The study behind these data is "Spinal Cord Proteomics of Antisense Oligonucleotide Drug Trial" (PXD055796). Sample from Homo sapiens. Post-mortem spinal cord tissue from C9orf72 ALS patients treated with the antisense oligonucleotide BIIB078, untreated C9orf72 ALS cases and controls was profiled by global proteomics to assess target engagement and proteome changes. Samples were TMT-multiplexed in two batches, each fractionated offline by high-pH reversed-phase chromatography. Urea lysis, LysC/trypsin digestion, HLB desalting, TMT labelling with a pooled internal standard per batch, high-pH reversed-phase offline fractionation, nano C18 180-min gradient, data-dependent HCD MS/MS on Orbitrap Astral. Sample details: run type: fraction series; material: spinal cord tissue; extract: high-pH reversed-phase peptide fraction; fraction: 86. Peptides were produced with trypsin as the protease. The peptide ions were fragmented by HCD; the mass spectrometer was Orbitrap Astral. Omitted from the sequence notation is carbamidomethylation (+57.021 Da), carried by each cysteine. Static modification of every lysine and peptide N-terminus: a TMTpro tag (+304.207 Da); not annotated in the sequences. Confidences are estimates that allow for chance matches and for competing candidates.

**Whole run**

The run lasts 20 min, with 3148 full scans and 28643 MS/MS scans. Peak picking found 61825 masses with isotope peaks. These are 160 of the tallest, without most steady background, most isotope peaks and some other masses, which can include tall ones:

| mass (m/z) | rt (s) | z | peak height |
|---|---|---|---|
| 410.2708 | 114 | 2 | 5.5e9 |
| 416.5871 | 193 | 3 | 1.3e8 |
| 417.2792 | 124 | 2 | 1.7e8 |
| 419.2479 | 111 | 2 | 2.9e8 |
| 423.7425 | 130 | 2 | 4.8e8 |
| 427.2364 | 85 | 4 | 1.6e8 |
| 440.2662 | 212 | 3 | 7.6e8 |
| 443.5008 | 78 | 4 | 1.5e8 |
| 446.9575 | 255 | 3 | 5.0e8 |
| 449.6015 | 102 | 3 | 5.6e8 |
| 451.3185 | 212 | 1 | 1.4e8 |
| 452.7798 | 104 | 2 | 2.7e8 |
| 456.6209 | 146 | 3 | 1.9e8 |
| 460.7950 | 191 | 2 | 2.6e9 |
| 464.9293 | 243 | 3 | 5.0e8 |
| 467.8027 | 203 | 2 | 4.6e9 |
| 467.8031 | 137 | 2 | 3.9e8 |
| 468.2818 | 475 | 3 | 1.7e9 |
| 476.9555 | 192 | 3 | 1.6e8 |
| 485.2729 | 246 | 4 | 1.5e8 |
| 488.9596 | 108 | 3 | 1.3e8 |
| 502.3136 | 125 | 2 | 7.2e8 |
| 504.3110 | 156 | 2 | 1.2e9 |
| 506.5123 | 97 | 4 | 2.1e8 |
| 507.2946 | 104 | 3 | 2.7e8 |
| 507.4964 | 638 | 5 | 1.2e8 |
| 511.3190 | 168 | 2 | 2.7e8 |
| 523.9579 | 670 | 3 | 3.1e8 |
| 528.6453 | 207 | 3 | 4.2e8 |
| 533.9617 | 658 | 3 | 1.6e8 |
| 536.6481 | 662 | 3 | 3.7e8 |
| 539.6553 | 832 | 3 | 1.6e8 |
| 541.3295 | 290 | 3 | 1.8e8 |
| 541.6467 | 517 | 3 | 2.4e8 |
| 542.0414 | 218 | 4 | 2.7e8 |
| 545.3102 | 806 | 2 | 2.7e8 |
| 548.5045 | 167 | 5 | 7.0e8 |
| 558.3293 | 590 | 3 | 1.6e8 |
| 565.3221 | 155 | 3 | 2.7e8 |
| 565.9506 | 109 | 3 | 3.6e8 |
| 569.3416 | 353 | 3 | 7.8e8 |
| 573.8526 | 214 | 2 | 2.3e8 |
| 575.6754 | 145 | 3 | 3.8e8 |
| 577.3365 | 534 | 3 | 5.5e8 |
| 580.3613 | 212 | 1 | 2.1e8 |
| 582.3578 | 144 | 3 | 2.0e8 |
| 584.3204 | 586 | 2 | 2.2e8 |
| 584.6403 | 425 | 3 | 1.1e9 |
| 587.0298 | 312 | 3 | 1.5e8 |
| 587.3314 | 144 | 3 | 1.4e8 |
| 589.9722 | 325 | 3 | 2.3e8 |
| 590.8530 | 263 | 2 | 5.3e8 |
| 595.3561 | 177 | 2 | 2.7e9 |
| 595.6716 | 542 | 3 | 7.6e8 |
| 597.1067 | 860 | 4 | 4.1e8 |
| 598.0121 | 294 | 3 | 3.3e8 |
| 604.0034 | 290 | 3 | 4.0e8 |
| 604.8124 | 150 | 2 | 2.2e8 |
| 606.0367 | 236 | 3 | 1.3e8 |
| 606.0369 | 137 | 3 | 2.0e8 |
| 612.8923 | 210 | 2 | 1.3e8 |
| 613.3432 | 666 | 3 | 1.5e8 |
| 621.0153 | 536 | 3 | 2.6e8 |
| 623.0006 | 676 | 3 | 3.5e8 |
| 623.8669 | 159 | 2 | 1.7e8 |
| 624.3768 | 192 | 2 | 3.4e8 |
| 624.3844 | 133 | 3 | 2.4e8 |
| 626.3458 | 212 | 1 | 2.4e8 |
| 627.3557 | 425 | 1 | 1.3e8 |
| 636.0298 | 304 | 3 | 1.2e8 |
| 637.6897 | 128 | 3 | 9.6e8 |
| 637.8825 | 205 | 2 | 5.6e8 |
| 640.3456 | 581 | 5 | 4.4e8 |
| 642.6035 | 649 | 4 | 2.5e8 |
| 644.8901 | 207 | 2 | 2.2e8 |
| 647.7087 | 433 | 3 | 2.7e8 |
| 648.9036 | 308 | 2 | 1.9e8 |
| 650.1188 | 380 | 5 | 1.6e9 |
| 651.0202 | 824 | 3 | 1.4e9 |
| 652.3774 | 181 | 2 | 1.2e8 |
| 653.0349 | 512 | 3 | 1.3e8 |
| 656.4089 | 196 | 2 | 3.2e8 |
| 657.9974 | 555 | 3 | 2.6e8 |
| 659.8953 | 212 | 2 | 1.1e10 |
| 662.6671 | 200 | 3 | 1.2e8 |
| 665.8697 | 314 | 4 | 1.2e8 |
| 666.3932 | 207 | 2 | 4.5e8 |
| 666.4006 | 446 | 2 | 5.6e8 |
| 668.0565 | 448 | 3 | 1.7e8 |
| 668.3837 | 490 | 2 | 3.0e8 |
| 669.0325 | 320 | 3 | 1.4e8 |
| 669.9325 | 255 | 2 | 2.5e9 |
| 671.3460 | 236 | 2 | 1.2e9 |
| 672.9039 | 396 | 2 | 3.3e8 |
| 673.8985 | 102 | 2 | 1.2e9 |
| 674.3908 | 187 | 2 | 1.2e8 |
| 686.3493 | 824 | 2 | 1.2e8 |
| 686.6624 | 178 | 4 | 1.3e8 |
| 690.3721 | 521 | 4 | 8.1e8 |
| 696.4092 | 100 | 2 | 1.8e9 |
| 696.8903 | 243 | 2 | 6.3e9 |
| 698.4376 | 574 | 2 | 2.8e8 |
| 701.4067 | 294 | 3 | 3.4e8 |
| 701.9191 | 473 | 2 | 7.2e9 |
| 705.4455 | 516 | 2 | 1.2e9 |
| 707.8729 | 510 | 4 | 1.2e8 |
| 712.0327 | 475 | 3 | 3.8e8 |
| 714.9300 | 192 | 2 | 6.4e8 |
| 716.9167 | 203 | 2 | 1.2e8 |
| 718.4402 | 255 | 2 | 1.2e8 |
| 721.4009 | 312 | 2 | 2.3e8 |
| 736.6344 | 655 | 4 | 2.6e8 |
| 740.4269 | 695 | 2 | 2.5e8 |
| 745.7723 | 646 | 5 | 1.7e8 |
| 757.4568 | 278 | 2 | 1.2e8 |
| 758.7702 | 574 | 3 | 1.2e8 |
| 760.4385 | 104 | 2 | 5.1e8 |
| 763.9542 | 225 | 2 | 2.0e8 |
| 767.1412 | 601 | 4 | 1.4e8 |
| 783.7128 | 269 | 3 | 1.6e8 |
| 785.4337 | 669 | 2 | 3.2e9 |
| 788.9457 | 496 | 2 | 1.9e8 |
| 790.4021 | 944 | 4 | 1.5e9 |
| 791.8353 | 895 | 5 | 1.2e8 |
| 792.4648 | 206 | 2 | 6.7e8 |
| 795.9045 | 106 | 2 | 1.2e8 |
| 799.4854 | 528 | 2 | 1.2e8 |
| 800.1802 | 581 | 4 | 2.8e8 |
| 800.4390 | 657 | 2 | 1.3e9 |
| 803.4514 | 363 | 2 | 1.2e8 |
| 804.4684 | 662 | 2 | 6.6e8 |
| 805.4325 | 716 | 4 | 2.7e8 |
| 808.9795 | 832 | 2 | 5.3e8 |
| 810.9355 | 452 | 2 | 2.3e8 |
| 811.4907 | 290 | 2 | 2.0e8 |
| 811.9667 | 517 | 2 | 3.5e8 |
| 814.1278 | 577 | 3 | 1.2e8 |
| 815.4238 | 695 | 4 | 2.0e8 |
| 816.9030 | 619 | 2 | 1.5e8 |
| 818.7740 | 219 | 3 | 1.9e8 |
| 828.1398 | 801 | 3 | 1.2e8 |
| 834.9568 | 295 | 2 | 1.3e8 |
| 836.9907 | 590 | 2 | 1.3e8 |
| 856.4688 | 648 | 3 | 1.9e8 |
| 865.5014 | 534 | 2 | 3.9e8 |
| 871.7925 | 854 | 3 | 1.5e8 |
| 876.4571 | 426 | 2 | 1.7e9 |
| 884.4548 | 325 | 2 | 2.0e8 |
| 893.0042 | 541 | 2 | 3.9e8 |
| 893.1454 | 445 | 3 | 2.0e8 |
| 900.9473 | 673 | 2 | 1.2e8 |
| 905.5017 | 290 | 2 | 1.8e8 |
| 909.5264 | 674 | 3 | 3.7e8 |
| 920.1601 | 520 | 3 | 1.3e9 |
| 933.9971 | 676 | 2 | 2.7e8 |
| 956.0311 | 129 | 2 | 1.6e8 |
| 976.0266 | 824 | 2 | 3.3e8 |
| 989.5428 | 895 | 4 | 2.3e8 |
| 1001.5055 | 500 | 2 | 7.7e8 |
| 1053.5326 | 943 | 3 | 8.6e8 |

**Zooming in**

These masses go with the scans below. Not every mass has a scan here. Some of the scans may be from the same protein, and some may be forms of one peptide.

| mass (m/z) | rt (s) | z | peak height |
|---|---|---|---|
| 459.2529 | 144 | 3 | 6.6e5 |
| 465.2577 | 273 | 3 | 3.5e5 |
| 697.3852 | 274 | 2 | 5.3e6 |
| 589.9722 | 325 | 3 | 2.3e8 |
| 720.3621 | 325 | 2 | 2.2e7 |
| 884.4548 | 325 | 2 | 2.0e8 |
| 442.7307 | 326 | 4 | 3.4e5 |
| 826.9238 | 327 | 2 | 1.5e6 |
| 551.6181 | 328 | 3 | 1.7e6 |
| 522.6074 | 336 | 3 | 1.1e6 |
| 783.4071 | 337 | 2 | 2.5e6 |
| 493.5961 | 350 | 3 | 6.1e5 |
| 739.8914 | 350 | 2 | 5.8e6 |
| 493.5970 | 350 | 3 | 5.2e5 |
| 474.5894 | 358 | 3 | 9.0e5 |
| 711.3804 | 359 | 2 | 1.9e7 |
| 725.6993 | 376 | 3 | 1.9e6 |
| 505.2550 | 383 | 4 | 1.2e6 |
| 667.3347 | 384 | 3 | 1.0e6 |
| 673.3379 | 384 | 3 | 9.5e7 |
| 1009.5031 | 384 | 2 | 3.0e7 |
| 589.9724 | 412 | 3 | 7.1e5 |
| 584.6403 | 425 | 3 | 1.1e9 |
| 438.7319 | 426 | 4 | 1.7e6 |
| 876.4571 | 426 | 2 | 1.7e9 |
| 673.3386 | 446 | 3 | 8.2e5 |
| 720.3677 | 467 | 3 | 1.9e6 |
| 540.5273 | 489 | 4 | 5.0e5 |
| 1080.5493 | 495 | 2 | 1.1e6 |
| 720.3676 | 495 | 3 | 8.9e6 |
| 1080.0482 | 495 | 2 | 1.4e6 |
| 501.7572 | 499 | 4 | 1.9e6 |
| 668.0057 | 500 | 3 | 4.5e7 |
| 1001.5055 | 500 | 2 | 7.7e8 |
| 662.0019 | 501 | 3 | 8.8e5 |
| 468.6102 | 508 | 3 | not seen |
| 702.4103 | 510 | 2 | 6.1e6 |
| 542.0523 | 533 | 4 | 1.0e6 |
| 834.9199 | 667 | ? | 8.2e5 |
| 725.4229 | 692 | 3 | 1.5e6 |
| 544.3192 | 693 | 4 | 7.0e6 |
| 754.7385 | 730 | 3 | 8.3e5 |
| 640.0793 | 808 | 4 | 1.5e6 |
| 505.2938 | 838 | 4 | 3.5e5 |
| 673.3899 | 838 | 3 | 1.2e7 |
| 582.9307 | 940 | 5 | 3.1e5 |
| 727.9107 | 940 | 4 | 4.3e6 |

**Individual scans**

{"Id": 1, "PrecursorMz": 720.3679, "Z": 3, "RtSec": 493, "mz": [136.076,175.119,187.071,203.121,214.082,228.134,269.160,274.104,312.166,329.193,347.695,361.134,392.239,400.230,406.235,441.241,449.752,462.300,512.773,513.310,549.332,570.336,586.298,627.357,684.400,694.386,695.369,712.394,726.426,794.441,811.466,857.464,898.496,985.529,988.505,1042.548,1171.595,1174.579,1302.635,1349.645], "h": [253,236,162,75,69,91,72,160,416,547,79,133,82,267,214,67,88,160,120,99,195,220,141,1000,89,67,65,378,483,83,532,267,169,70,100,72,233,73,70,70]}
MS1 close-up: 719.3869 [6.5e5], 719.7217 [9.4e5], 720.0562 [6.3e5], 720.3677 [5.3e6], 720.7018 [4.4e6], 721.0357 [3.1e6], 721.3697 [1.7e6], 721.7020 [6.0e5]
Candidates, best first:
- R[Deamidated]SYVSSGEMMVGGLAPGR (prob. 0.90)
Source protein: Glial fibrillary acidic protein (GFAP, P14136)
What each peak is: 136.076: Imm-Y; 175.119: y1; 187.071: int. GE; 228.134: int. GGL; 274.104: int. SGE; 312.166: y3-NH3; 329.193: y3; 347.695: b3-H2O²⁺; 361.134: int. SSGE; 400.230: y4; 406.235: b4²⁺; 441.241: b5-NH3²⁺; 449.752: b5²⁺; 462.300: b1; 512.773: b7-H2O²⁺; 513.310: y5; 549.332: b2; 570.336: y6; 586.298: b8²⁺; 627.357: y7; 684.400: a3; 694.386: b3-H2O; 695.369: b3-NH3; 712.394: b3; 726.426: y8; 794.441: b4-NH3; 811.466: b4; 857.464: y9; 898.496: b5; 985.529: b6; 988.505: y10; 1042.548: b7; 1171.595: b8; 1174.579: y12; 1302.635: b9

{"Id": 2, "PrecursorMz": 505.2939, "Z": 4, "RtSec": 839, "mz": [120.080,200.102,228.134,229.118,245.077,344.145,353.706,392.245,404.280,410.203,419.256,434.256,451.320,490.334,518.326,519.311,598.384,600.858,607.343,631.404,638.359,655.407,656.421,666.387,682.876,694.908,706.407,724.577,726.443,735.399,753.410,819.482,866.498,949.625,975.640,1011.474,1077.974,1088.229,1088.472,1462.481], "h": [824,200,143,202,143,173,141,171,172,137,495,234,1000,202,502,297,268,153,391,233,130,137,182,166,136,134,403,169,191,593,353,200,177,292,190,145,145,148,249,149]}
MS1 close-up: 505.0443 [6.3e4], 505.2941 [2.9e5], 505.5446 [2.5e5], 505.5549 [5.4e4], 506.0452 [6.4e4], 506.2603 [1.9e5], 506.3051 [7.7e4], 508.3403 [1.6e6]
Candidates, best first:
- VDFSLAGALNAGFK (prob. 0.99)
Source protein: Glial fibrillary acidic protein (GFAP, P14136)
What each peak is: 120.080: Imm-F; 200.102: int. AGA; 228.134: int. LN; 404.280: b1; 451.320: y1; 519.311: b2; 598.384: y2; 655.407: y3; 666.387: b3; 726.443: y4; 735.399: b4-H2O; 753.410: b4; 866.498: b5

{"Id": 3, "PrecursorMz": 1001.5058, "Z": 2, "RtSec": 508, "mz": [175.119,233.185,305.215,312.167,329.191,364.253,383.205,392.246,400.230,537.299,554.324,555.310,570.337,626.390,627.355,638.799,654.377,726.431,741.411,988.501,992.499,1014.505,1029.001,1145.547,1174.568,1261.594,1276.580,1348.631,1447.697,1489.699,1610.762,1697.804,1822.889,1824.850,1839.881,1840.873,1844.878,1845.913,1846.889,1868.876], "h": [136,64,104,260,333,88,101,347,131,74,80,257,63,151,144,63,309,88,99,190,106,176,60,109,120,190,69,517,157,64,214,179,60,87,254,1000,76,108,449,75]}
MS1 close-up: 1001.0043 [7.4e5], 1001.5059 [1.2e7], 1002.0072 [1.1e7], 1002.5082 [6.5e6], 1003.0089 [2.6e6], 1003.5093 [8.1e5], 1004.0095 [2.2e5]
Relative to scan 1, this peptide measures about 157.08 Da lighter. Shared peaks include scan 1's y1, y3, y4, y6, y7, y8, y10 and y12. Shifted by that mass: scan 1's b2 to 392.246 (b1 here), b3 to 555.310 (b2 here), b4 to 654.377 (b3 here), b5 to 741.411 (b4 here), b8 to 1014.505 (b7 here).
Candidates, best first:
- SYVSSGEMMVGGLAPGR (prob. 0.99)
Source protein: Glial fibrillary acidic protein (GFAP, P14136)
What each peak is: 175.119: y1; 305.215: cleaved tag; 312.167: y3-NH3; 329.191: y3; 364.253: a1; 383.205: y4-NH3; 392.246: b1; 400.230: y4; 537.299: b2-H2O; 555.310: b2; 570.337: y6; 626.390: a3; 627.355: y7; 654.377: b3; 726.431: y8; 741.411: b4; 988.501: y10; 992.499: p-H2O²⁺; 1014.505: b7; 1145.547: b8; 1174.568: y12; 1261.594: y13; 1276.580: b9; 1348.631: y14; 1447.697: y15; 1489.699: b12; 1610.762: y16

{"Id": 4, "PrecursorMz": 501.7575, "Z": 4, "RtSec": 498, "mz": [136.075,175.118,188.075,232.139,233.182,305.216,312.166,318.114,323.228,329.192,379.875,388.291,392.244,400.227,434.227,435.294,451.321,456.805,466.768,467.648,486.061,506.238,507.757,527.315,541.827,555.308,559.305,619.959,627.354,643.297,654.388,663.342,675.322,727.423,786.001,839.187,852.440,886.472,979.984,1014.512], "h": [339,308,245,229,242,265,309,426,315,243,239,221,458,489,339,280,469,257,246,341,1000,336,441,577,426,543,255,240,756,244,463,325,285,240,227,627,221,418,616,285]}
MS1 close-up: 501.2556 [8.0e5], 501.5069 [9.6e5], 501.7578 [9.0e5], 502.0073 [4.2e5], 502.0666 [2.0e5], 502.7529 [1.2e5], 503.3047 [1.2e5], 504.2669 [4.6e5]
Candidates, best first:
- SYVSSGEMMVGGLAPGR picked at isotope +2 (prob. 0.99)
Source protein: Glial fibrillary acidic protein (GFAP, P14136)
What each peak is: 136.075: Imm-Y; 175.118: y1; 232.139: y2; 312.166: y3-NH3; 329.192: y3; 392.244: b1; 400.227: y4; 527.315: a2; 555.308: b2; 627.354: y7; 1014.512: b7

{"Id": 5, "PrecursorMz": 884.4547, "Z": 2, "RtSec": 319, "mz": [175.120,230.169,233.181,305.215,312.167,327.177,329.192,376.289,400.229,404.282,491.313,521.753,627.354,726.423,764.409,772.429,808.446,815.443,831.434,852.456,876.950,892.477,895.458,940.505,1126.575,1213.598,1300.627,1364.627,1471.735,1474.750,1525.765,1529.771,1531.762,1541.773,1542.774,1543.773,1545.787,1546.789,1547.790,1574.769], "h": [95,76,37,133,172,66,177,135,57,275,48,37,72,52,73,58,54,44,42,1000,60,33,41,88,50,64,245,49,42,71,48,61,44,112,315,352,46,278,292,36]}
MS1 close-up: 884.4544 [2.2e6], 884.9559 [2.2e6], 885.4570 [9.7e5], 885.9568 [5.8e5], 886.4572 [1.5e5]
Against scan 3, the neutral mass is about 234.10 Da lighter. The peaks in common include scan 3's y1, y3, y4, y7 and y8.
Candidates, best first:
- VSSGEMM[Oxidation]VGGLAPGR (prob. 0.85)
- VSSGEM[Oxidation]MVGGLAPGR (prob. 0.10)
Source protein: Glial fibrillary acidic protein (GFAP, P14136)
What each peak is (best match): 175.120: y1; 305.215: cleaved tag; 312.167: y3-NH3; 329.192: y3; 376.289: a1; 400.229: y4; 404.282: b1; 491.313: b2; 627.354: y7; 726.423: y8; 764.409: b5; 852.456: p-CH4SO²⁺; 940.505: y10-CH4SO; 1213.598: y13-CH4SO; 1300.627: y14-CH4SO; 1364.627: y14

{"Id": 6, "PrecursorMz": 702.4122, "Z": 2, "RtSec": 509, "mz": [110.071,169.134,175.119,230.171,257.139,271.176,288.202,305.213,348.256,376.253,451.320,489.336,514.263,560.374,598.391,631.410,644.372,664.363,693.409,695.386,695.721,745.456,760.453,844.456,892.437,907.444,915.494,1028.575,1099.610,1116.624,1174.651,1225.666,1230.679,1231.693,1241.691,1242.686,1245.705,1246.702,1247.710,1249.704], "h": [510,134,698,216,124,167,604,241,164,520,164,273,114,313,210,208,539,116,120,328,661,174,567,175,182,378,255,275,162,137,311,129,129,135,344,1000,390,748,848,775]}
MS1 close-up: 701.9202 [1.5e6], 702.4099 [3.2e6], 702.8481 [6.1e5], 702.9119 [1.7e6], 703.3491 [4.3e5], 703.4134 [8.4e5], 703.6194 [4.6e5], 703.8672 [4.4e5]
Candidates, best first:
- ALAAELNQ[Deamidated]LR (prob. 0.90)
- ALAAELN[Deamidated]QLR (prob. 0.05)
Source protein: Glial fibrillary acidic protein (GFAP, P14136)
What each peak is (best match): 175.119: y1; 271.176: y2-NH3; 288.202: y2; 305.213: cleaved tag; 348.256: a1; 376.253: b1; 489.336: b2; 514.263: y4-NH3; 560.374: b3; 631.410: b4; 644.372: y5; 693.409: p-H2O²⁺; 760.453: b5; 844.456: y7; 915.494: y8; 1028.575: y9; 1116.624: b8

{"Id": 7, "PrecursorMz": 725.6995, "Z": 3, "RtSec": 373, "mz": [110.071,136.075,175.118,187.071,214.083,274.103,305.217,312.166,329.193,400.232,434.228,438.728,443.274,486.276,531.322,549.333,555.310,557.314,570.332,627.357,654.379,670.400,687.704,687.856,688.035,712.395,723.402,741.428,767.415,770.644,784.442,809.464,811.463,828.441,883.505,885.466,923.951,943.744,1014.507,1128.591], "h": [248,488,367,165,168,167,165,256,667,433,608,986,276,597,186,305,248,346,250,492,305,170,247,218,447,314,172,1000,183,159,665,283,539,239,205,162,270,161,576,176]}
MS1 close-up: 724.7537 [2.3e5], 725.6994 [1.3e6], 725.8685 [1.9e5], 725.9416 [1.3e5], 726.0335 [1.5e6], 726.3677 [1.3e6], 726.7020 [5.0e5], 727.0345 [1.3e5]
Candidates, best first:
- SYVSSGEMMVGGLAP[Oxidation]GRR picked at isotope +1 (prob. 0.65)
- anything else (prob. 0.35)
Source protein: Glial fibrillary acidic protein (GFAP, P14136), if the peptide is right
What each peak is: 136.075: Imm-Y; 175.118: y1; 274.103: int. SGE; 305.217: cleaved tag; 400.232: y8²⁺; 555.310: b2; 654.379: b3; 723.402: b4-H2O; 828.441: b5; 885.466: b6; 1014.507: b7

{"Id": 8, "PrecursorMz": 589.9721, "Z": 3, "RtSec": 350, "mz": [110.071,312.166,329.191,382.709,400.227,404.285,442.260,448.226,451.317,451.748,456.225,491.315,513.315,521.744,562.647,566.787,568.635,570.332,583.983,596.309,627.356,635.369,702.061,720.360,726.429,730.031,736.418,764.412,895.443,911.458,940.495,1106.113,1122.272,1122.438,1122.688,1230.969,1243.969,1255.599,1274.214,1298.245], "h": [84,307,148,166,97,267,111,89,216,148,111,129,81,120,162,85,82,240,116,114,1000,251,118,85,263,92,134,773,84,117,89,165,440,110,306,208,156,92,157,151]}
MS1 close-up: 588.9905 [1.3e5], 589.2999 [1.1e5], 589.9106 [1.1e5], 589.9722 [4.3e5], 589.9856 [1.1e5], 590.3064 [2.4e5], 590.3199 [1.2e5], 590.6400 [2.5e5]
The same neutral mass as scan 5, in a different charge state. Shared peaks include that scan's b1, b2, b5, y3, y4, y7 and y8.
Candidates, best first:
- VSSGEMM[Oxidation]VGGLAPGR (prob. 0.55)
- VSSGEM[Oxidation]MVGGLAPGR (prob. 0.45)
Source protein: Glial fibrillary acidic protein (GFAP, P14136)
What each peak is (best match): 312.166: y3-NH3; 329.191: y3; 400.227: y4; 404.285: b1; 491.315: b2; 513.315: y5; 570.332: y6; 627.356: y7; 635.369: b4; 726.429: y8; 736.418: a5; 764.412: b5; 895.443: b6; 1255.599: b10

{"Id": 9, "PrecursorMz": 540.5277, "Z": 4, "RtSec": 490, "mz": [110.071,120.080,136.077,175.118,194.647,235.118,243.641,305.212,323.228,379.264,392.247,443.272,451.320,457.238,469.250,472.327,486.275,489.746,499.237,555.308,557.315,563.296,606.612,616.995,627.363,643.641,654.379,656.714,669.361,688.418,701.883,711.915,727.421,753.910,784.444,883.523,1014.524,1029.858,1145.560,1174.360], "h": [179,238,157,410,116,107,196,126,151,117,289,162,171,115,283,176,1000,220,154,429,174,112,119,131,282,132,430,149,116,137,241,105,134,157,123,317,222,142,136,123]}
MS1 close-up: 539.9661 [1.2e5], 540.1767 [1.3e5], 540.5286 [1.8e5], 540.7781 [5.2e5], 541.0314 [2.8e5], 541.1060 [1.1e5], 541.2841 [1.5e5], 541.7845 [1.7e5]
Relative to scan 3, this peptide measures about 157.08 Da heavier. Recurring here: that scan's b1, b2, b3, b7, b8 and y1. Shifted by that mass: that scan's y3 to 486.275 (y4 here), y4 to 557.315 (y5 here), y6 to 727.421 (y7 here), y7 to 784.444 (y8 here), y8 to 883.523 (y9 here).
Candidates, best first:
- SYVSSGEMMVGGLAPGR[Deamidated]R (prob. 0.90)
Source protein: Glial fibrillary acidic protein (GFAP, P14136)
What each peak is: 136.077: Imm-Y; 175.118: y1; 243.641: y4²⁺; 305.212: cleaved tag; 392.247: b1; 469.250: y4-NH3; 486.275: y4; 555.308: b2; 557.315: y5; 654.379: b3; 727.421: y7; 784.444: y8; 883.523: y9; 1014.524: b7; 1145.560: b8

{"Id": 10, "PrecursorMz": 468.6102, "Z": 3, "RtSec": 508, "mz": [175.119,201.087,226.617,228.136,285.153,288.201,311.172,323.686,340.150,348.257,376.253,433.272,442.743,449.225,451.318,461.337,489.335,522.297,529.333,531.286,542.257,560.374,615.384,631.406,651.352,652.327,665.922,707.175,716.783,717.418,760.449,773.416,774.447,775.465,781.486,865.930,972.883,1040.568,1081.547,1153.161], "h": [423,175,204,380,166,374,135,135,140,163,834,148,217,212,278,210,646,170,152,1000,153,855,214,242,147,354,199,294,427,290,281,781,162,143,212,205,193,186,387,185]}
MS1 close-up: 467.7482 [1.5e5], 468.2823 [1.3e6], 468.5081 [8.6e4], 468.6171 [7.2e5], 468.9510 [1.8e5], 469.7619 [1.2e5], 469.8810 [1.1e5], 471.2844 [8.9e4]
Same neutral mass as scan 6, in a different charge state and at about the same time. The peaks in common include scan 6's b1, b2, b3, b4, b5, y1 and y2.
Candidates, best first:
- ALAAELNQ[Deamidated]LR (prob. 0.65)
- ALAAELN[Deamidated]QLR (prob. 0.35)
Source protein: Glial fibrillary acidic protein (GFAP, P14136)
What each peak is (best match): 175.119: y1; 201.087: int. AE; 288.201: y2; 348.257: a1; 376.253: b1; 461.337: a2; 489.335: b2; 531.286: y4; 560.374: b3; 631.406: b4; 760.449: b5; 773.416: y6

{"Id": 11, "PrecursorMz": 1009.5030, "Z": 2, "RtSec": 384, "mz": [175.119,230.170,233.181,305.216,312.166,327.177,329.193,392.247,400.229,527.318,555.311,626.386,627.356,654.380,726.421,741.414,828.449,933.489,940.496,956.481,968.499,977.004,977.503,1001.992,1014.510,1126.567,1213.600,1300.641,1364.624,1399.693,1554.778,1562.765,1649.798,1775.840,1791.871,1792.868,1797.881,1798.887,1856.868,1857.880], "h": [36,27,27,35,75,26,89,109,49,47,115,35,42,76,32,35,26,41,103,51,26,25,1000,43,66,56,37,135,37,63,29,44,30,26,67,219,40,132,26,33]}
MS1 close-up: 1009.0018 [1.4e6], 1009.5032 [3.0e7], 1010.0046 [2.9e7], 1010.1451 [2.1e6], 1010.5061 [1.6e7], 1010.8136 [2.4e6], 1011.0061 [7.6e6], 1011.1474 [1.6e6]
Against scan 3, this peptide measures about 15.99 Da heavier. Recurring here: that scan's b3, b4, b7, y1, y3, y4, y7 and y8. Moved by the same mass: scan 3's y14 to 1364.624.
Candidates, best first:
- SYVSSGEM[Oxidation]MVGGLAPGR (prob. 0.50)
- SYVSSGEMM[Oxidation]VGGLAPGR (prob. 0.45)
Source protein: Glial fibrillary acidic protein (GFAP, P14136)
What each peak is (best match): 175.119: y1; 305.216: cleaved tag; 312.166: y3-NH3; 329.193: y3; 392.247: b1; 400.229: y4; 527.318: a2; 555.311: b2; 626.386: a3; 627.356: y7; 654.380: b3; 726.421: y8; 741.414: b4; 828.449: b5; 977.503: p-CH4SO²⁺; 1014.510: b7; 1126.567: y12-CH4SO; 1213.600: y13-CH4SO; 1300.641: y14-CH4SO; 1364.624: y14; 1399.693: y15-CH4SO; 1554.778: b13-CH4SO; 1562.765: y16-CH4SO

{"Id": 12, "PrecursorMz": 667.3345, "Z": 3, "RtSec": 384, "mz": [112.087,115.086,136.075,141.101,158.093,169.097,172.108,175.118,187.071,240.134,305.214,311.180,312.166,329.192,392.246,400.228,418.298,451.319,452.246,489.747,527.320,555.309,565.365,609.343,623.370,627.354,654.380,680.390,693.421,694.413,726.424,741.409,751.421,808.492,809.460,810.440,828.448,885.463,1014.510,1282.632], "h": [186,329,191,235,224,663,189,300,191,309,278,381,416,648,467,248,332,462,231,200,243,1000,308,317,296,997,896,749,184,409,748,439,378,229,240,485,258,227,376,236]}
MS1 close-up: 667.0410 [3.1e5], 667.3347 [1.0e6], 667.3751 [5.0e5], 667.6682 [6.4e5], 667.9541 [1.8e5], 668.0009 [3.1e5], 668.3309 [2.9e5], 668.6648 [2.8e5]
Candidates, best first: unknown

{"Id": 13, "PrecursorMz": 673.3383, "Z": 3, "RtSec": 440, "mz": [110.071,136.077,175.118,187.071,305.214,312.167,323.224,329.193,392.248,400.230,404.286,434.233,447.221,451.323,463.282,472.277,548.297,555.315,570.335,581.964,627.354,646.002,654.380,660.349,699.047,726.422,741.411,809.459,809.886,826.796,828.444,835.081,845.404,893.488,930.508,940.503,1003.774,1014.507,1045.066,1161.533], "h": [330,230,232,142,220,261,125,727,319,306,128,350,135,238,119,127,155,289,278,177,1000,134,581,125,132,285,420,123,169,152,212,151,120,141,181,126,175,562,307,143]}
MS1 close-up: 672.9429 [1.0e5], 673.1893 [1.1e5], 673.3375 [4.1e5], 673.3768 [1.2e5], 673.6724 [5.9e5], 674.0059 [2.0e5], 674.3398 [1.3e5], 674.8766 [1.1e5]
Against scan 3, the neutral mass is about 16.00 Da heavier. Recurring here: scan 3's b4, b7, y1, y3, y4, y6, y7 and y8. Moved by the same mass: scan 3's b8 to 1161.533.
Candidates, best first:
- SYVSSGEM[Oxidation]MVGGLAPGR (prob. 0.70)
- SYVSSGEMM[Oxidation]VGGLAPGR (prob. 0.25)
Source protein: Glial fibrillary acidic protein (GFAP, P14136)
What each peak is (best match): 136.077: Imm-Y; 175.118: y1; 187.071: int. GE; 305.214: cleaved tag; 312.167: y3-NH3; 329.193: y3; 392.248: b1; 400.230: y4; 555.315: b2; 570.335: y6; 627.354: y7; 654.380: b3; 726.422: y8; 741.411: b4; 828.444: b5; 940.503: y10-CH4SO; 1014.507: b7; 1161.533: b8

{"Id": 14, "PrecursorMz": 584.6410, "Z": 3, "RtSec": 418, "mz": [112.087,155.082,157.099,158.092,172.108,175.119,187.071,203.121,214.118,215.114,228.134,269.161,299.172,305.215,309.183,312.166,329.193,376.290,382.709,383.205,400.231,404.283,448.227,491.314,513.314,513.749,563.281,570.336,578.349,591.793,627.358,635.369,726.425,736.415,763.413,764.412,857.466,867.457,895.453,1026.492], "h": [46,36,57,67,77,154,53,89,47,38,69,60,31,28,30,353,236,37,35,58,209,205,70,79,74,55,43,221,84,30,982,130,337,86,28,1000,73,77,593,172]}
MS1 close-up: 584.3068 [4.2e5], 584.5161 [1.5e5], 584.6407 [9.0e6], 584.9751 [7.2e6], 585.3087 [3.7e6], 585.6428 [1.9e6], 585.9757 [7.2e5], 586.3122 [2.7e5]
Compared with scan 5, the neutral mass is about 15.99 Da lighter. Recurring here: that scan's b1, b2, b5, y1, y3, y4, y7 and y8.
Candidates, best first:
- VSSGEMMVGGLAPGR (prob. 0.99)
Source protein: Glial fibrillary acidic protein (GFAP, P14136)
What each peak is: 112.087: Imm-R-NH3; 155.082: int. PG; 157.099: int. VG; 158.092: y1-NH3; 175.119: y1; 187.071: int. GE; 214.118: int. VGG; 215.114: y2-NH3; 228.134: int. GGL; 299.172: int. GGLA; 305.215: cleaved tag; 312.166: y3-NH3; 329.193: y3; 376.290: a1; 383.205: y4-NH3; 400.231: y4; 404.283: b1; 491.314: b2; 513.314: y5; 570.336: y6; 578.349: b3; 627.358: y7; 635.369: b4; 726.425: y8; 736.415: a5; 764.412: b5; 857.466: y9; 867.457: a6; 895.453: b6; 1026.492: b7

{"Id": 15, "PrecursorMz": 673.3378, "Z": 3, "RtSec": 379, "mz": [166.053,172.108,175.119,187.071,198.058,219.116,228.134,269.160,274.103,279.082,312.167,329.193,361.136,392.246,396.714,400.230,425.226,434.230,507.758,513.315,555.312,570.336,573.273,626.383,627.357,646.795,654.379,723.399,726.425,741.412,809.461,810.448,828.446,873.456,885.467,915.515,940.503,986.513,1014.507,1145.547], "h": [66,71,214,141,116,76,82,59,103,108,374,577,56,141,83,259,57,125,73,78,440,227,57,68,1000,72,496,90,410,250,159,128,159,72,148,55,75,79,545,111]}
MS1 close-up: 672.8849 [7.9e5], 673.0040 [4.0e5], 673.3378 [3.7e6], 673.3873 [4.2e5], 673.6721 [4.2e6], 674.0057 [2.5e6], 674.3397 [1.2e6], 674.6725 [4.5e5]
Relative to scan 3, the neutral mass is about 15.99 Da heavier. Shared peaks include that scan's b7, b8, y1, y3, y4, y6, y7 and y8.
Candidates, best first:
- SYVSSGEMM[Oxidation]VGGLAPGR (prob. 0.99)
Source protein: Glial fibrillary acidic protein (GFAP, P14136)
What each peak is: 175.119: y1; 187.071: int. GE; 228.134: int. GGL; 274.103: int. SGE; 279.082: int. MM[Oxidation]; 312.167: y3-NH3; 329.193: y3; 361.136: int. SSGE; 392.246: b1; 400.230: y4; 513.315: y5; 555.312: b2; 570.336: y6; 626.383: a3; 627.357: y7; 654.379: b3; 723.399: b4-H2O; 726.425: y8; 741.412: b4; 809.461: y9-CH4SO; 828.446: b5; 873.456: y9; 885.467: b6; 940.503: y10-CH4SO; 986.513: a7; 1014.507: b7; 1145.547: b8

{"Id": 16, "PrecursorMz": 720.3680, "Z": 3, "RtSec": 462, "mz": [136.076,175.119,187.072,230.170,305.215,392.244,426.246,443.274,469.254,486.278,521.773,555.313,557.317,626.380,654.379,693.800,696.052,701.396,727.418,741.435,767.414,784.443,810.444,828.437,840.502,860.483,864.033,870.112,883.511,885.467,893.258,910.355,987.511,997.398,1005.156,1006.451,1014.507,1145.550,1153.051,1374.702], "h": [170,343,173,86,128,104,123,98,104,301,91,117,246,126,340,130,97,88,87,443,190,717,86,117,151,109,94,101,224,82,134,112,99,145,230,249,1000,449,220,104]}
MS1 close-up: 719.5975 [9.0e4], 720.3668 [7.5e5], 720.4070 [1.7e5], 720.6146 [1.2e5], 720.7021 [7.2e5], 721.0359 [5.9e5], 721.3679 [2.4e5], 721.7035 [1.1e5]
Same neutral mass as scan 9, in a different charge state and at about the same time. The peaks in common include that scan's b7, b8, y1, y4, y5, y7, y8 and y9.
Candidates, best first:
- SYVSSGEMMVGGLAPGR[Deamidated]R (prob. 0.90)
Source protein: Glial fibrillary acidic protein (GFAP, P14136)
What each peak is: 136.076: Imm-Y; 175.119: y1; 187.072: int. GE; 305.215: cleaved tag; 392.244: b1; 469.254: y4-NH3; 486.278: y4; 555.313: b2; 557.317: y5; 626.380: a3; 654.379: b3; 727.418: y7; 767.414: y8-NH3; 784.443: y8; 828.437: b5; 883.511: y9; 885.467: b6; 1014.507: b7; 1145.550: b8

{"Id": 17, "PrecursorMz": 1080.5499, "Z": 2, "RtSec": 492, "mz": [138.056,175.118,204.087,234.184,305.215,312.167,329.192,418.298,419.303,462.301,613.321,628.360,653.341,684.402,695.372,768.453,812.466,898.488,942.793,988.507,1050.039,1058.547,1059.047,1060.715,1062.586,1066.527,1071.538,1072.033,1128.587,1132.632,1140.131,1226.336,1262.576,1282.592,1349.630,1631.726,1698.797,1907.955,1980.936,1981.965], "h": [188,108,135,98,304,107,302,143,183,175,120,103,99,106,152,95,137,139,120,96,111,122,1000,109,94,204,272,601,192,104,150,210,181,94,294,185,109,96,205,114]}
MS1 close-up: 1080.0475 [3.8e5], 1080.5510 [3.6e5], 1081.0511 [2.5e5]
Candidates, best first:
- RSYVSSGEMMVGGLAPGR picked at isotope +2 (prob. 0.60)
- anything else (prob. 0.40)
Source protein: Glial fibrillary acidic protein (GFAP, P14136), if the peptide is right
What each peak is: 175.118: y1; 305.215: cleaved tag; 312.167: y3-NH3; 329.192: y3; 988.507: y10

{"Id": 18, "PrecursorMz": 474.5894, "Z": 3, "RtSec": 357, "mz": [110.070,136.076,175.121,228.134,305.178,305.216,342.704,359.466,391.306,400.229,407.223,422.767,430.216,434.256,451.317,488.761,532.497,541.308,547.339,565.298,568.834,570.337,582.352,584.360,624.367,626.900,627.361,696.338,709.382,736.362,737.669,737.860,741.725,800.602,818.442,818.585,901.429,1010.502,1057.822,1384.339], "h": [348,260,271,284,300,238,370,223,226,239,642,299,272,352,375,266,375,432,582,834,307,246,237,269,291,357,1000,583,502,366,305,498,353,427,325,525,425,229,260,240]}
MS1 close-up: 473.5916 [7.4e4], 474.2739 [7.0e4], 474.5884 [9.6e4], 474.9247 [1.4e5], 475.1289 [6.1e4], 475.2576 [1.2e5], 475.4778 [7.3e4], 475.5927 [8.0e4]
Relative to scan 14, the neutral mass is about 330.15 Da lighter. Shared peaks include that scan's y1, y4, y6 and y7. Shifted by that mass: scan 14's b5 to 434.256 (b1 here), b6 to 565.298 (b2 here), b7 to 696.338 (b3 here).
Candidates, best first:
- EMMVGGLAPGR (prob. 0.99)
Source protein: Glial fibrillary acidic protein (GFAP, P14136)
What each peak is: 175.121: y1; 228.134: int. GGL; 305.216: cleaved tag; 400.229: y4; 434.256: b1; 565.298: b2; 570.337: y6; 627.361: y7; 696.338: b3

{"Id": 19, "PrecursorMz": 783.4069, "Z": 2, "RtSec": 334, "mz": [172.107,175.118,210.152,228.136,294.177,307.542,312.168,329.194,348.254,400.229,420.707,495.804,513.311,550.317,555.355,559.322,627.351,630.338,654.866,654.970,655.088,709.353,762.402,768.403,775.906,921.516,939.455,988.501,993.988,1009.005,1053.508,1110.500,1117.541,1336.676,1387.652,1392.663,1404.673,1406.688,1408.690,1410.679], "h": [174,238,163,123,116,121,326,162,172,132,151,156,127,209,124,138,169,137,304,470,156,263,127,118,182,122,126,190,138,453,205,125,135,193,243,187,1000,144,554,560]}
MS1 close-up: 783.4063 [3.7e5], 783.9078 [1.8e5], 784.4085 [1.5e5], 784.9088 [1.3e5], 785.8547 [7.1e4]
Relative to scan 18, the neutral mass is about 144.05 Da heavier. Recurring here: that scan's y1, y4 and y7. Moved by the same mass: scan 18's b2 to 709.353 (b4 here).
Candidates, best first:
- SGEMMVGGLAPGR (prob. 0.99)
Source protein: Glial fibrillary acidic protein (GFAP, P14136)
What each peak is: 175.118: y1; 312.168: y3-NH3; 329.194: y3; 400.229: y4; 513.311: y5; 550.317: a3; 627.351: y7; 709.353: b4; 939.455: b6; 988.501: y10; 1053.508: b8; 1117.541: y11

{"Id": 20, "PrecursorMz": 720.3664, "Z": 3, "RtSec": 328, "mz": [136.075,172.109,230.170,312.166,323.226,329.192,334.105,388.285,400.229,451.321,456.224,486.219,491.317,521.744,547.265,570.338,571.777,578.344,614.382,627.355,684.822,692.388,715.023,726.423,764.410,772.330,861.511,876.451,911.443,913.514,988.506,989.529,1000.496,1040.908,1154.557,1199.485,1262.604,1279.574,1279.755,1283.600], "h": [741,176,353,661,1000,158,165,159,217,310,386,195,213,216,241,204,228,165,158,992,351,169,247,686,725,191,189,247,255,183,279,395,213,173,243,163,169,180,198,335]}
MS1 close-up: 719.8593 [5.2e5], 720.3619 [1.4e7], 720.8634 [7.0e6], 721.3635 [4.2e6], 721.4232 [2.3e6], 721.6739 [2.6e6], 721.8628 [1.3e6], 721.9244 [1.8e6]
Candidates, best first:
- RSYVSSGEMMVGGLAPGR picked at isotope +1 (prob. 0.75)
- anything else (prob. 0.25)
Source protein: Glial fibrillary acidic protein (GFAP, P14136), if the peptide is right
What each peak is: 136.075: Imm-Y; 312.166: y3-NH3; 329.192: y3; 400.229: y4; 570.338: y6; 627.355: y7; 726.423: y8; 988.506: y10

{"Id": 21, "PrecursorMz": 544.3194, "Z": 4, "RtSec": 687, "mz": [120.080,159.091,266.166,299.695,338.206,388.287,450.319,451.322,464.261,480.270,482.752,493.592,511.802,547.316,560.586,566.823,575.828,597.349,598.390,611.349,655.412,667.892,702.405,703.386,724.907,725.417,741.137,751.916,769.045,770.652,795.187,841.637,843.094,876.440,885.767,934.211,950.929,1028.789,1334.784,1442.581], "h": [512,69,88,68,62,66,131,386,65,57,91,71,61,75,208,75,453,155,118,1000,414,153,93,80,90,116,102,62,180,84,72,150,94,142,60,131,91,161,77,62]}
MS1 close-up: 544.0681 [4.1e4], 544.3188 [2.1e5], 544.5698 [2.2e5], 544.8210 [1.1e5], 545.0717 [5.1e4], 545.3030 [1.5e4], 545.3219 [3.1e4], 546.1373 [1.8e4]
Relative to scan 2, this peptide measures about 156.10 Da heavier. Shared peaks include that scan's y1, y2 and y3.
Candidates, best first:
- RVDFSLAGALNAGFK (prob. 0.99)
Source protein: Glial fibrillary acidic protein (GFAP, P14136)
What each peak is: 120.080: Imm-F; 299.695: y2²⁺; 338.206: b3²⁺; 451.322: y1; 511.802: b6²⁺; 547.316: b7²⁺; 566.823: b8-H2O²⁺; 575.828: b8²⁺; 598.390: y2; 611.349: b9²⁺; 655.412: y3; 667.892: b10²⁺; 724.907: b11²⁺; 751.916: b12-NH3²⁺; 1334.784: b10

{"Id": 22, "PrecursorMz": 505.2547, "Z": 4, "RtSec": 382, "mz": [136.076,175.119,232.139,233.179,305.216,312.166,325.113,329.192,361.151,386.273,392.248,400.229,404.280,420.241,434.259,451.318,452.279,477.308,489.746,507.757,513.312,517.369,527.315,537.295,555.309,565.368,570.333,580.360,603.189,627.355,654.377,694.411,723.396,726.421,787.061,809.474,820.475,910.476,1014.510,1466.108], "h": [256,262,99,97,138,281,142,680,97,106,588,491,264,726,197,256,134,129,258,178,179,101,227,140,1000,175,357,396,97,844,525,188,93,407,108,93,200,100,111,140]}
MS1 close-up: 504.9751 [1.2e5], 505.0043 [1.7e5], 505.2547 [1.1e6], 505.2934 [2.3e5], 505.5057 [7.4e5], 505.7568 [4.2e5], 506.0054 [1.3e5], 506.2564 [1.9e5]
The same neutral mass as scan 15, at another charge and at about the same time. A modification may sit on another residue here, which would move the fragments between the two sites. Recurring here: scan 15's b7, y1, y3, y4, y5, y6, y7 and y8.
Candidates, best first:
- SYVSSGEM[Oxidation]MVGGLAPGR (prob. 0.50)
- SYVSSGEMM[Oxidation]VGGLAPGR (prob. 0.50)
Source protein: Glial fibrillary acidic protein (GFAP, P14136)
What each peak is (best match): 136.076: Imm-Y; 175.119: y1; 232.139: y2; 305.216: cleaved tag; 312.166: y3-NH3; 329.192: y3; 392.248: b1; 400.229: y4; 513.312: y5; 527.315: a2; 537.295: b2-H2O; 555.309: b2; 570.333: y6; 627.355: y7; 654.377: b3; 723.396: b4-H2O; 726.421: y8; 1014.510: b7

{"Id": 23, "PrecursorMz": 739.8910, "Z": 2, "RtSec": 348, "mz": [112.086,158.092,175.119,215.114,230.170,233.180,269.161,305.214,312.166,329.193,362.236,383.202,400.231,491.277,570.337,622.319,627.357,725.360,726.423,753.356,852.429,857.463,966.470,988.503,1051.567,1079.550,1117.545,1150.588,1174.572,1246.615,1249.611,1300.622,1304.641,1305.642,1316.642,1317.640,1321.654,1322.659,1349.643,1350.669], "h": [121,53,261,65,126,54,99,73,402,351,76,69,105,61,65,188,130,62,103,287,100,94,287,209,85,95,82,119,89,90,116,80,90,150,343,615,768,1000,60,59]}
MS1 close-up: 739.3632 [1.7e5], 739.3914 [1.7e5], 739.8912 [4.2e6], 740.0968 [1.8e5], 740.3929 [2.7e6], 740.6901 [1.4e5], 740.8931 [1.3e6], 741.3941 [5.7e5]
Compared with scan 18, this peptide measures about 57.02 Da heavier. Recurring here: that scan's y1, y4, y6 and y7. Shifted by that mass: scan 18's b1 to 491.277 (b2 here), b2 to 622.319 (b3 here), b3 to 753.356 (b4 here).
Candidates, best first:
- GEMMVGGLAPGR (prob. 0.99)
Source protein: Glial fibrillary acidic protein (GFAP, P14136)
What each peak is: 112.086: Imm-R-NH3; 158.092: y1-NH3; 175.119: y1; 215.114: y2-NH3; 305.214: cleaved tag; 312.166: y3-NH3; 329.193: y3; 362.236: b1; 383.202: y4-NH3; 400.231: y4; 491.277: b2; 570.337: y6; 622.319: b3; 627.357: y7; 725.360: a4; 726.423: y8; 753.356: b4; 852.429: b5; 857.463: y9; 966.470: b7; 988.503: y10; 1079.550: b8; 1117.545: y11; 1150.588: b9

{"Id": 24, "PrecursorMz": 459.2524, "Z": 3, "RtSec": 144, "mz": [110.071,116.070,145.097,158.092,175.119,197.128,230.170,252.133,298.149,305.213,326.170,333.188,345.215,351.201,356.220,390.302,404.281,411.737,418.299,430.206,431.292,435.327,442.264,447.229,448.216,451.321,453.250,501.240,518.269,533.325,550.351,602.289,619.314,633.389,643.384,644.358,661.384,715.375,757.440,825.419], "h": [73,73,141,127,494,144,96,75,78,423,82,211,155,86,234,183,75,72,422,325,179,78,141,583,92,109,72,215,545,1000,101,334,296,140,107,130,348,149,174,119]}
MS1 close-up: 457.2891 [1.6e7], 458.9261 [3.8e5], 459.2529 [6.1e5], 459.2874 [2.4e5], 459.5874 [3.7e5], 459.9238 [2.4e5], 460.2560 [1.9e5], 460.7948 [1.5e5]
Candidates, best first: unassigned

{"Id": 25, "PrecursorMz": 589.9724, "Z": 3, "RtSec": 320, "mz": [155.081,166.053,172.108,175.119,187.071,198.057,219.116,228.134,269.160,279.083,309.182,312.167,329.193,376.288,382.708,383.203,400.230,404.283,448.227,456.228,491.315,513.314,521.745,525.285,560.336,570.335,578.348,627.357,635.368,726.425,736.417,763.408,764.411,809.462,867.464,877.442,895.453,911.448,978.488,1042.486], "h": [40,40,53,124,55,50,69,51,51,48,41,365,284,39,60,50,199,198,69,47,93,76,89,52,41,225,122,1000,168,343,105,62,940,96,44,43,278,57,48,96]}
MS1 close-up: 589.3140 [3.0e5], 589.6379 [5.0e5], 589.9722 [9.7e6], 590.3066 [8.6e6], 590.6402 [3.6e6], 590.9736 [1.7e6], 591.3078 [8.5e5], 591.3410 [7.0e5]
Same neutral mass as scan 5, in a different charge state and at about the same time. The peaks in common include that scan's b1, b2, b5, y1, y3, y4, y7 and y8.
Candidates, best first:
- VSSGEMM[Oxidation]VGGLAPGR (prob. 0.85)
- VSSGEM[Oxidation]MVGGLAPGR (prob. 0.15)
Source protein: Glial fibrillary acidic protein (GFAP, P14136)
What each peak is (best match): 155.081: int. PG; 175.119: y1; 187.071: int. GE; 228.134: int. GGL; 279.083: int. MM[Oxidation]; 312.167: y3-NH3; 329.193: y3; 376.288: a1; 383.203: y4-NH3; 400.230: y4; 404.283: b1; 491.315: b2; 513.314: y5; 560.336: b3-H2O; 570.335: y6; 578.348: b3; 627.357: y7; 635.368: b4; 726.425: y8; 736.417: a5; 764.411: b5; 809.462: y9-CH4SO; 877.442: b6-H2O; 895.453: b6; 978.488: b7-CH4SO; 1042.486: b7

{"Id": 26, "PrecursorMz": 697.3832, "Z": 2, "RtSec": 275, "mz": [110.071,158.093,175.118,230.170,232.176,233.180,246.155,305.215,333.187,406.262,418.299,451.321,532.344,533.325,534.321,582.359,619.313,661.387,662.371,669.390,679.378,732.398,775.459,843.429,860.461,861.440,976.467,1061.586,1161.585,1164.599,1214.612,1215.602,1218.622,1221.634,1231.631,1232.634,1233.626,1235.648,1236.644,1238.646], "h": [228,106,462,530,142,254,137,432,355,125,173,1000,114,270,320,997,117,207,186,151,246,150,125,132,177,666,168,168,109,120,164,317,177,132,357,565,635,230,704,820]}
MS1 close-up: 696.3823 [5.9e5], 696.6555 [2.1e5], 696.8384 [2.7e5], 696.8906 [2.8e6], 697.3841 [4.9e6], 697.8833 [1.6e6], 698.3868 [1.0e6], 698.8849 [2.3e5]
Candidates, best first:
- LDQ[Deamidated]LTANSAR (prob. 0.98)
Source protein: Glial fibrillary acidic protein (GFAP, P14136)
What each peak is: 158.093: y1-NH3; 175.118: y1; 246.155: y2; 305.215: cleaved tag; 333.187: y3; 418.299: b1; 533.325: b2; 619.313: y6; 662.371: b3; 732.398: y7; 775.459: b4; 843.429: y8-H2O; 861.440: y8; 976.467: y9; 1061.586: b7

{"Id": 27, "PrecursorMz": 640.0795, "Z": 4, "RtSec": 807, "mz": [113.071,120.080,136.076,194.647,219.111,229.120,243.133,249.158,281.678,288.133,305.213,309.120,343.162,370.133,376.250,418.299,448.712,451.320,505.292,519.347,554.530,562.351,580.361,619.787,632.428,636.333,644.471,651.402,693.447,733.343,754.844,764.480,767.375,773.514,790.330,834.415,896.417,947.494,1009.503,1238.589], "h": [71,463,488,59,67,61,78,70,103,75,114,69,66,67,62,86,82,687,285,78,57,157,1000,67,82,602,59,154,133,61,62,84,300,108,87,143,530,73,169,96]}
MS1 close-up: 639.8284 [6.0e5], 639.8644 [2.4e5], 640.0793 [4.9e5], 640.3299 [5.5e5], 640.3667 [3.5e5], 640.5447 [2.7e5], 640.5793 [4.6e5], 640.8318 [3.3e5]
Candidates, best first:
- AEMMELN[Deamidated]DRFASYIEK picked at isotope +1 (prob. 0.80)
- AEMMELNDRFASYIEK picked at isotope +2 (prob. 0.10)
Source protein: Glial fibrillary acidic protein (GFAP, P14136)
What each peak is (best match): 120.080: Imm-F; 136.076: Imm-Y; 219.111: int. FA; 229.120: int. LN[Deamidated]; 243.133: int. EL; 281.678: y2-H2O²⁺; 305.213: cleaved tag; 376.250: b1; 451.320: y1; 505.292: b2; 562.351: y2-H2O; 580.361: y2; 636.333: b3; 693.447: y3; 767.375: b4; 896.417: b5; 1009.503: b6

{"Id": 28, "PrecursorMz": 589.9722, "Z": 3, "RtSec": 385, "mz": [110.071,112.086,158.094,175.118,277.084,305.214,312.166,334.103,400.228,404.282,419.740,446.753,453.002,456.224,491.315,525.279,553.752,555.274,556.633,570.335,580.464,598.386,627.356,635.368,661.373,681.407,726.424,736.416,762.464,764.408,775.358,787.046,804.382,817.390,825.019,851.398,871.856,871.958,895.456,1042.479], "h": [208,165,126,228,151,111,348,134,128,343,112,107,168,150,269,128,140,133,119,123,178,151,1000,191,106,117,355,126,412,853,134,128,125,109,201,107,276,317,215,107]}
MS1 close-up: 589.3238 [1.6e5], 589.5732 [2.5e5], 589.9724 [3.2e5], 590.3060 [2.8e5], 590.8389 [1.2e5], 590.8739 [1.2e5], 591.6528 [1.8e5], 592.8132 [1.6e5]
The same neutral mass as scan 5, in a different charge state. Shared peaks include that scan's b1, b2, b5, y1, y4, y7 and y8.
Candidates, best first:
- VSSGEMM[Oxidation]VGGLAPGR (prob. 0.75)
- VSSGEM[Oxidation]MVGGLAPGR (prob. 0.20)
Source protein: Glial fibrillary acidic protein (GFAP, P14136)
What each peak is (best match): 112.086: Imm-R-NH3; 158.094: y1-NH3; 175.118: y1; 305.214: cleaved tag; 312.166: y3-NH3; 400.228: y4; 404.282: b1; 491.315: b2; 570.335: y6; 627.356: y7; 635.368: b4; 726.424: y8; 736.416: a5; 764.408: b5; 895.456: b6; 1042.479: b7

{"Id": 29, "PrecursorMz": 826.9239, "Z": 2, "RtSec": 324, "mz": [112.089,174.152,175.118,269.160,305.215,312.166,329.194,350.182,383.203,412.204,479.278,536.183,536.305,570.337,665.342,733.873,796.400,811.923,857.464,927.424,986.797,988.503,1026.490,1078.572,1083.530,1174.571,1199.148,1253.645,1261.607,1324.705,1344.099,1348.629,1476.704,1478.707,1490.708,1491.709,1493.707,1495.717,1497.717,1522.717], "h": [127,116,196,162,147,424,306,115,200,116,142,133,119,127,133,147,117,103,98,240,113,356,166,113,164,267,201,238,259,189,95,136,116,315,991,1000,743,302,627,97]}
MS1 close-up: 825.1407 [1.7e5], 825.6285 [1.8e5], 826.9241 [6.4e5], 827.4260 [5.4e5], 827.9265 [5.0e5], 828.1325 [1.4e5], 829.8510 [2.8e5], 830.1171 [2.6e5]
Compared with scan 19, this peptide measures about 87.03 Da heavier. Recurring here: that scan's y1, y3 and y10. Moved by the same mass: that scan's b6 to 1026.490 (b7 here).
Candidates, best first:
- SSGEMMVGGLAPGR (prob. 0.99)
Source protein: Glial fibrillary acidic protein (GFAP, P14136)
What each peak is: 112.089: Imm-R-NH3; 175.118: y1; 305.215: cleaved tag; 312.166: y3-NH3; 329.194: y3; 383.203: y4-NH3; 479.278: b2; 536.305: b3; 570.337: y6; 665.342: b4; 857.464: y9; 927.424: b6; 988.503: y10; 1026.490: b7; 1174.571: y12; 1261.607: y13

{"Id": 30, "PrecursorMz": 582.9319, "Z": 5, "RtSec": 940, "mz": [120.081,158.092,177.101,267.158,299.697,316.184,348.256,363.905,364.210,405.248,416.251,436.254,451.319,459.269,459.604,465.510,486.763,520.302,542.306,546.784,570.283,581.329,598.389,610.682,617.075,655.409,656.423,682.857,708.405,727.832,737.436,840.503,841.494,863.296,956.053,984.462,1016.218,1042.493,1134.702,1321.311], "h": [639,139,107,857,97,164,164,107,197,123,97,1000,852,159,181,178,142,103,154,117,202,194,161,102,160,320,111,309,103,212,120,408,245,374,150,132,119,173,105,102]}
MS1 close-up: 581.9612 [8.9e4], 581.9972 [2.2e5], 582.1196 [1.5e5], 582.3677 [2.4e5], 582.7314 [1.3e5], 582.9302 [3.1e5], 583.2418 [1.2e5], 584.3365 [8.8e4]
Candidates, best first:
- MPPPLPTRVDFSLAGALN[Deamidated]AGFK picked at isotope +2 (prob. 0.60)
- anything else (prob. 0.40)
Source protein: Glial fibrillary acidic protein (GFAP, P14136), if the peptide is right
What each peak is: 120.081: Imm-F; 299.697: y2²⁺; 405.248: int. PPPL; 436.254: b1; 451.319: y1; 598.389: y2; 655.409: y3; 840.503: b5

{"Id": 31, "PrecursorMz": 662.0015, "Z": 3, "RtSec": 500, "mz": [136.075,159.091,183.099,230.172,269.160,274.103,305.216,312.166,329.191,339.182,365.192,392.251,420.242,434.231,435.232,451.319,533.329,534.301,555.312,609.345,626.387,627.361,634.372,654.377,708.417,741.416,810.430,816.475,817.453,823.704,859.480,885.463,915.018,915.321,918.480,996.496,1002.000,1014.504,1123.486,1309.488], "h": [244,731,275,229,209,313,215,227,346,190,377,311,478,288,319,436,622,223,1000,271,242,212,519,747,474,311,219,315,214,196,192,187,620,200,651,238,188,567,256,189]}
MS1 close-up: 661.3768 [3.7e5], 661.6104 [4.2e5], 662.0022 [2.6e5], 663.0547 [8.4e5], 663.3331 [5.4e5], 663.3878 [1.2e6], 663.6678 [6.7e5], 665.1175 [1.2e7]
Candidates, best first: none found

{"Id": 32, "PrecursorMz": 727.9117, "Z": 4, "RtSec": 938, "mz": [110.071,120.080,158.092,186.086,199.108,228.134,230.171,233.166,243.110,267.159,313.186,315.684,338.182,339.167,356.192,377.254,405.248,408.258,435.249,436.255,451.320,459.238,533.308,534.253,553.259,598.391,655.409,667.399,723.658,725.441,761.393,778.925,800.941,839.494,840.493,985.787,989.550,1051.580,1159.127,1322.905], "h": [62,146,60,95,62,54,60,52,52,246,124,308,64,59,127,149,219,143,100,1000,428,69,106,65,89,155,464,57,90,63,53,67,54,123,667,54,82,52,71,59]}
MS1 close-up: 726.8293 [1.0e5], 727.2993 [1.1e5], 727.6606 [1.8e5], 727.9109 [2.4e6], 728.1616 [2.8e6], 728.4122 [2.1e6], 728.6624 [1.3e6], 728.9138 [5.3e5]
Candidates, best first:
- MPPPLPTR[Deamidated]VDFSLAGALNAGFK (prob. 0.30)
- anything else (prob. 0.70)
Source protein: Glial fibrillary acidic protein (GFAP, P14136), if the peptide is right
What each peak is: 120.080: Imm-F; 158.092: int. NA-CO; 186.086: int. NA; 199.108: int. PT; 228.134: int. LN; 243.110: int. NAG; 313.186: int. LAGA; 338.182: int. PTR[Deamidated]-H2O; 356.192: int. PTR[Deamidated]; 405.248: int. PPPL; 408.258: a1; 436.255: b1; 451.320: y1; 533.308: b2; 598.391: y2; 655.409: y3; 723.658: p-NH3⁴⁺; 778.925: b11²⁺; 840.493: b5

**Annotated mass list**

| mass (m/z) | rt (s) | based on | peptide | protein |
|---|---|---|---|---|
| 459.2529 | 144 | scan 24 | unlabelled | - |
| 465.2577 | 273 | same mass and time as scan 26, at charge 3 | LDQ[Deamidated]LTANSAR | GFAP |
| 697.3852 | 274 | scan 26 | LDQ[Deamidated]LTANSAR | GFAP |
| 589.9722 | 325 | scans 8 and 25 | VSSGEMM[Oxidation]VGGLAPGR (site uncertain) | GFAP |
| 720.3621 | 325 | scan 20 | RSYVSSGEMMVGGLAPGR picked at isotope +1 (uncertain) | GFAP, if the peptide is right |
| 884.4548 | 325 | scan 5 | VSSGEMM[Oxidation]VGGLAPGR (site uncertain) | GFAP |
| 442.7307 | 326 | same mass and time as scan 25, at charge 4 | VSSGEMM[Oxidation]VGGLAPGR (site uncertain) | GFAP |
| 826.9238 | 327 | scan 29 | SSGEMMVGGLAPGR | GFAP |
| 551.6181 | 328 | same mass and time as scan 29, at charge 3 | SSGEMMVGGLAPGR | GFAP |
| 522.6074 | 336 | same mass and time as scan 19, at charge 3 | SGEMMVGGLAPGR | GFAP |
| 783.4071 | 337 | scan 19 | SGEMMVGGLAPGR | GFAP |
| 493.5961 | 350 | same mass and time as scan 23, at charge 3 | GEMMVGGLAPGR | GFAP |
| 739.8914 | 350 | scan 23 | GEMMVGGLAPGR | GFAP |
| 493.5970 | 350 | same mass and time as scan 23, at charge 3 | GEMMVGGLAPGR | GFAP |
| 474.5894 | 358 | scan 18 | EMMVGGLAPGR | GFAP |
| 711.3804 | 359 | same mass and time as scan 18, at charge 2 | EMMVGGLAPGR | GFAP |
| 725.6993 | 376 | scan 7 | SYVSSGEMMVGGLAP[Oxidation]GRR picked at isotope +1 (uncertain) | GFAP, if the peptide is right |
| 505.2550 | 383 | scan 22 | SYVSSGEM[Oxidation]MVGGLAPGR (site uncertain) | GFAP |
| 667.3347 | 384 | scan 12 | unlabelled | - |
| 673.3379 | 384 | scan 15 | SYVSSGEMM[Oxidation]VGGLAPGR | GFAP |
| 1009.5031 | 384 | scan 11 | SYVSSGEM[Oxidation]MVGGLAPGR (site uncertain) | GFAP |
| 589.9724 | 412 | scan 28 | VSSGEMM[Oxidation]VGGLAPGR (site uncertain) | GFAP |
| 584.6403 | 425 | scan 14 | VSSGEMMVGGLAPGR | GFAP |
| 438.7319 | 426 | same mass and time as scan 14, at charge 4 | VSSGEMMVGGLAPGR | GFAP |
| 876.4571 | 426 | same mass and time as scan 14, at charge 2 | VSSGEMMVGGLAPGR | GFAP |
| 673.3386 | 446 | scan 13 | SYVSSGEM[Oxidation]MVGGLAPGR (site uncertain) | GFAP |
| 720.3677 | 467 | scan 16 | SYVSSGEMMVGGLAPGR[Deamidated]R | GFAP |
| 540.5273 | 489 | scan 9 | SYVSSGEMMVGGLAPGR[Deamidated]R | GFAP |
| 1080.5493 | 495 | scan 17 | RSYVSSGEMMVGGLAPGR picked at isotope +2 (uncertain) | GFAP, if the peptide is right |
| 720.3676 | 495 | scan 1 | R[Deamidated]SYVSSGEMMVGGLAPGR | GFAP |
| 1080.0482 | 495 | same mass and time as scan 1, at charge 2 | R[Deamidated]SYVSSGEMMVGGLAPGR | GFAP |
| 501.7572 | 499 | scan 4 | SYVSSGEMMVGGLAPGR picked at isotope +2 | GFAP |
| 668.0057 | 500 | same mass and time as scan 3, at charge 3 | SYVSSGEMMVGGLAPGR | GFAP |
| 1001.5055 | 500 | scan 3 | SYVSSGEMMVGGLAPGR | GFAP |
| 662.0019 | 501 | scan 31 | unlabelled | - |
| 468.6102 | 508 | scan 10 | ALAAELNQ[Deamidated]LR (site uncertain) | GFAP |
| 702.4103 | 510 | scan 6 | ALAAELNQ[Deamidated]LR (site uncertain) | GFAP |
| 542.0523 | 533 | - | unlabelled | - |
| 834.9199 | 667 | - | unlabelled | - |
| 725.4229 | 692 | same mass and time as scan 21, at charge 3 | RVDFSLAGALNAGFK | GFAP |
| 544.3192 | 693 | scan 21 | RVDFSLAGALNAGFK | GFAP |
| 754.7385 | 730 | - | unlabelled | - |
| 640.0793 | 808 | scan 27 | AEMMELN[Deamidated]DRFASYIEK picked at isotope +1 (uncertain) | GFAP |
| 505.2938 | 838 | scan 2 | VDFSLAGALNAGFK | GFAP |
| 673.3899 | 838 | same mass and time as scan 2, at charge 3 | VDFSLAGALNAGFK | GFAP |
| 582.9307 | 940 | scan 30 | MPPPLPTRVDFSLAGALN[Deamidated]AGFK picked at isotope +2 (uncertain) | GFAP, if the peptide is right |
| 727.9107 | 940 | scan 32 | MPPPLPTR[Deamidated]VDFSLAGALNAGFK (only a guess) | GFAP, if the peptide is right |

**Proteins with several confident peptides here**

- Scans 1, 2, 3, 4, 5, 6, 8, 9, 10, 11, 13, 14, 15, 16, 18, 19, 21, 22, 23, 25, 26, 27, 28 and 29: 13 peptides of Glial fibrillary acidic protein (GFAP, P14136). These scans cover residues 12-30, 49-63, 71-86, 96-105 and 127-136 of its 432 residues. Scans 7, 17, 20, 30 and 32 may belong here too.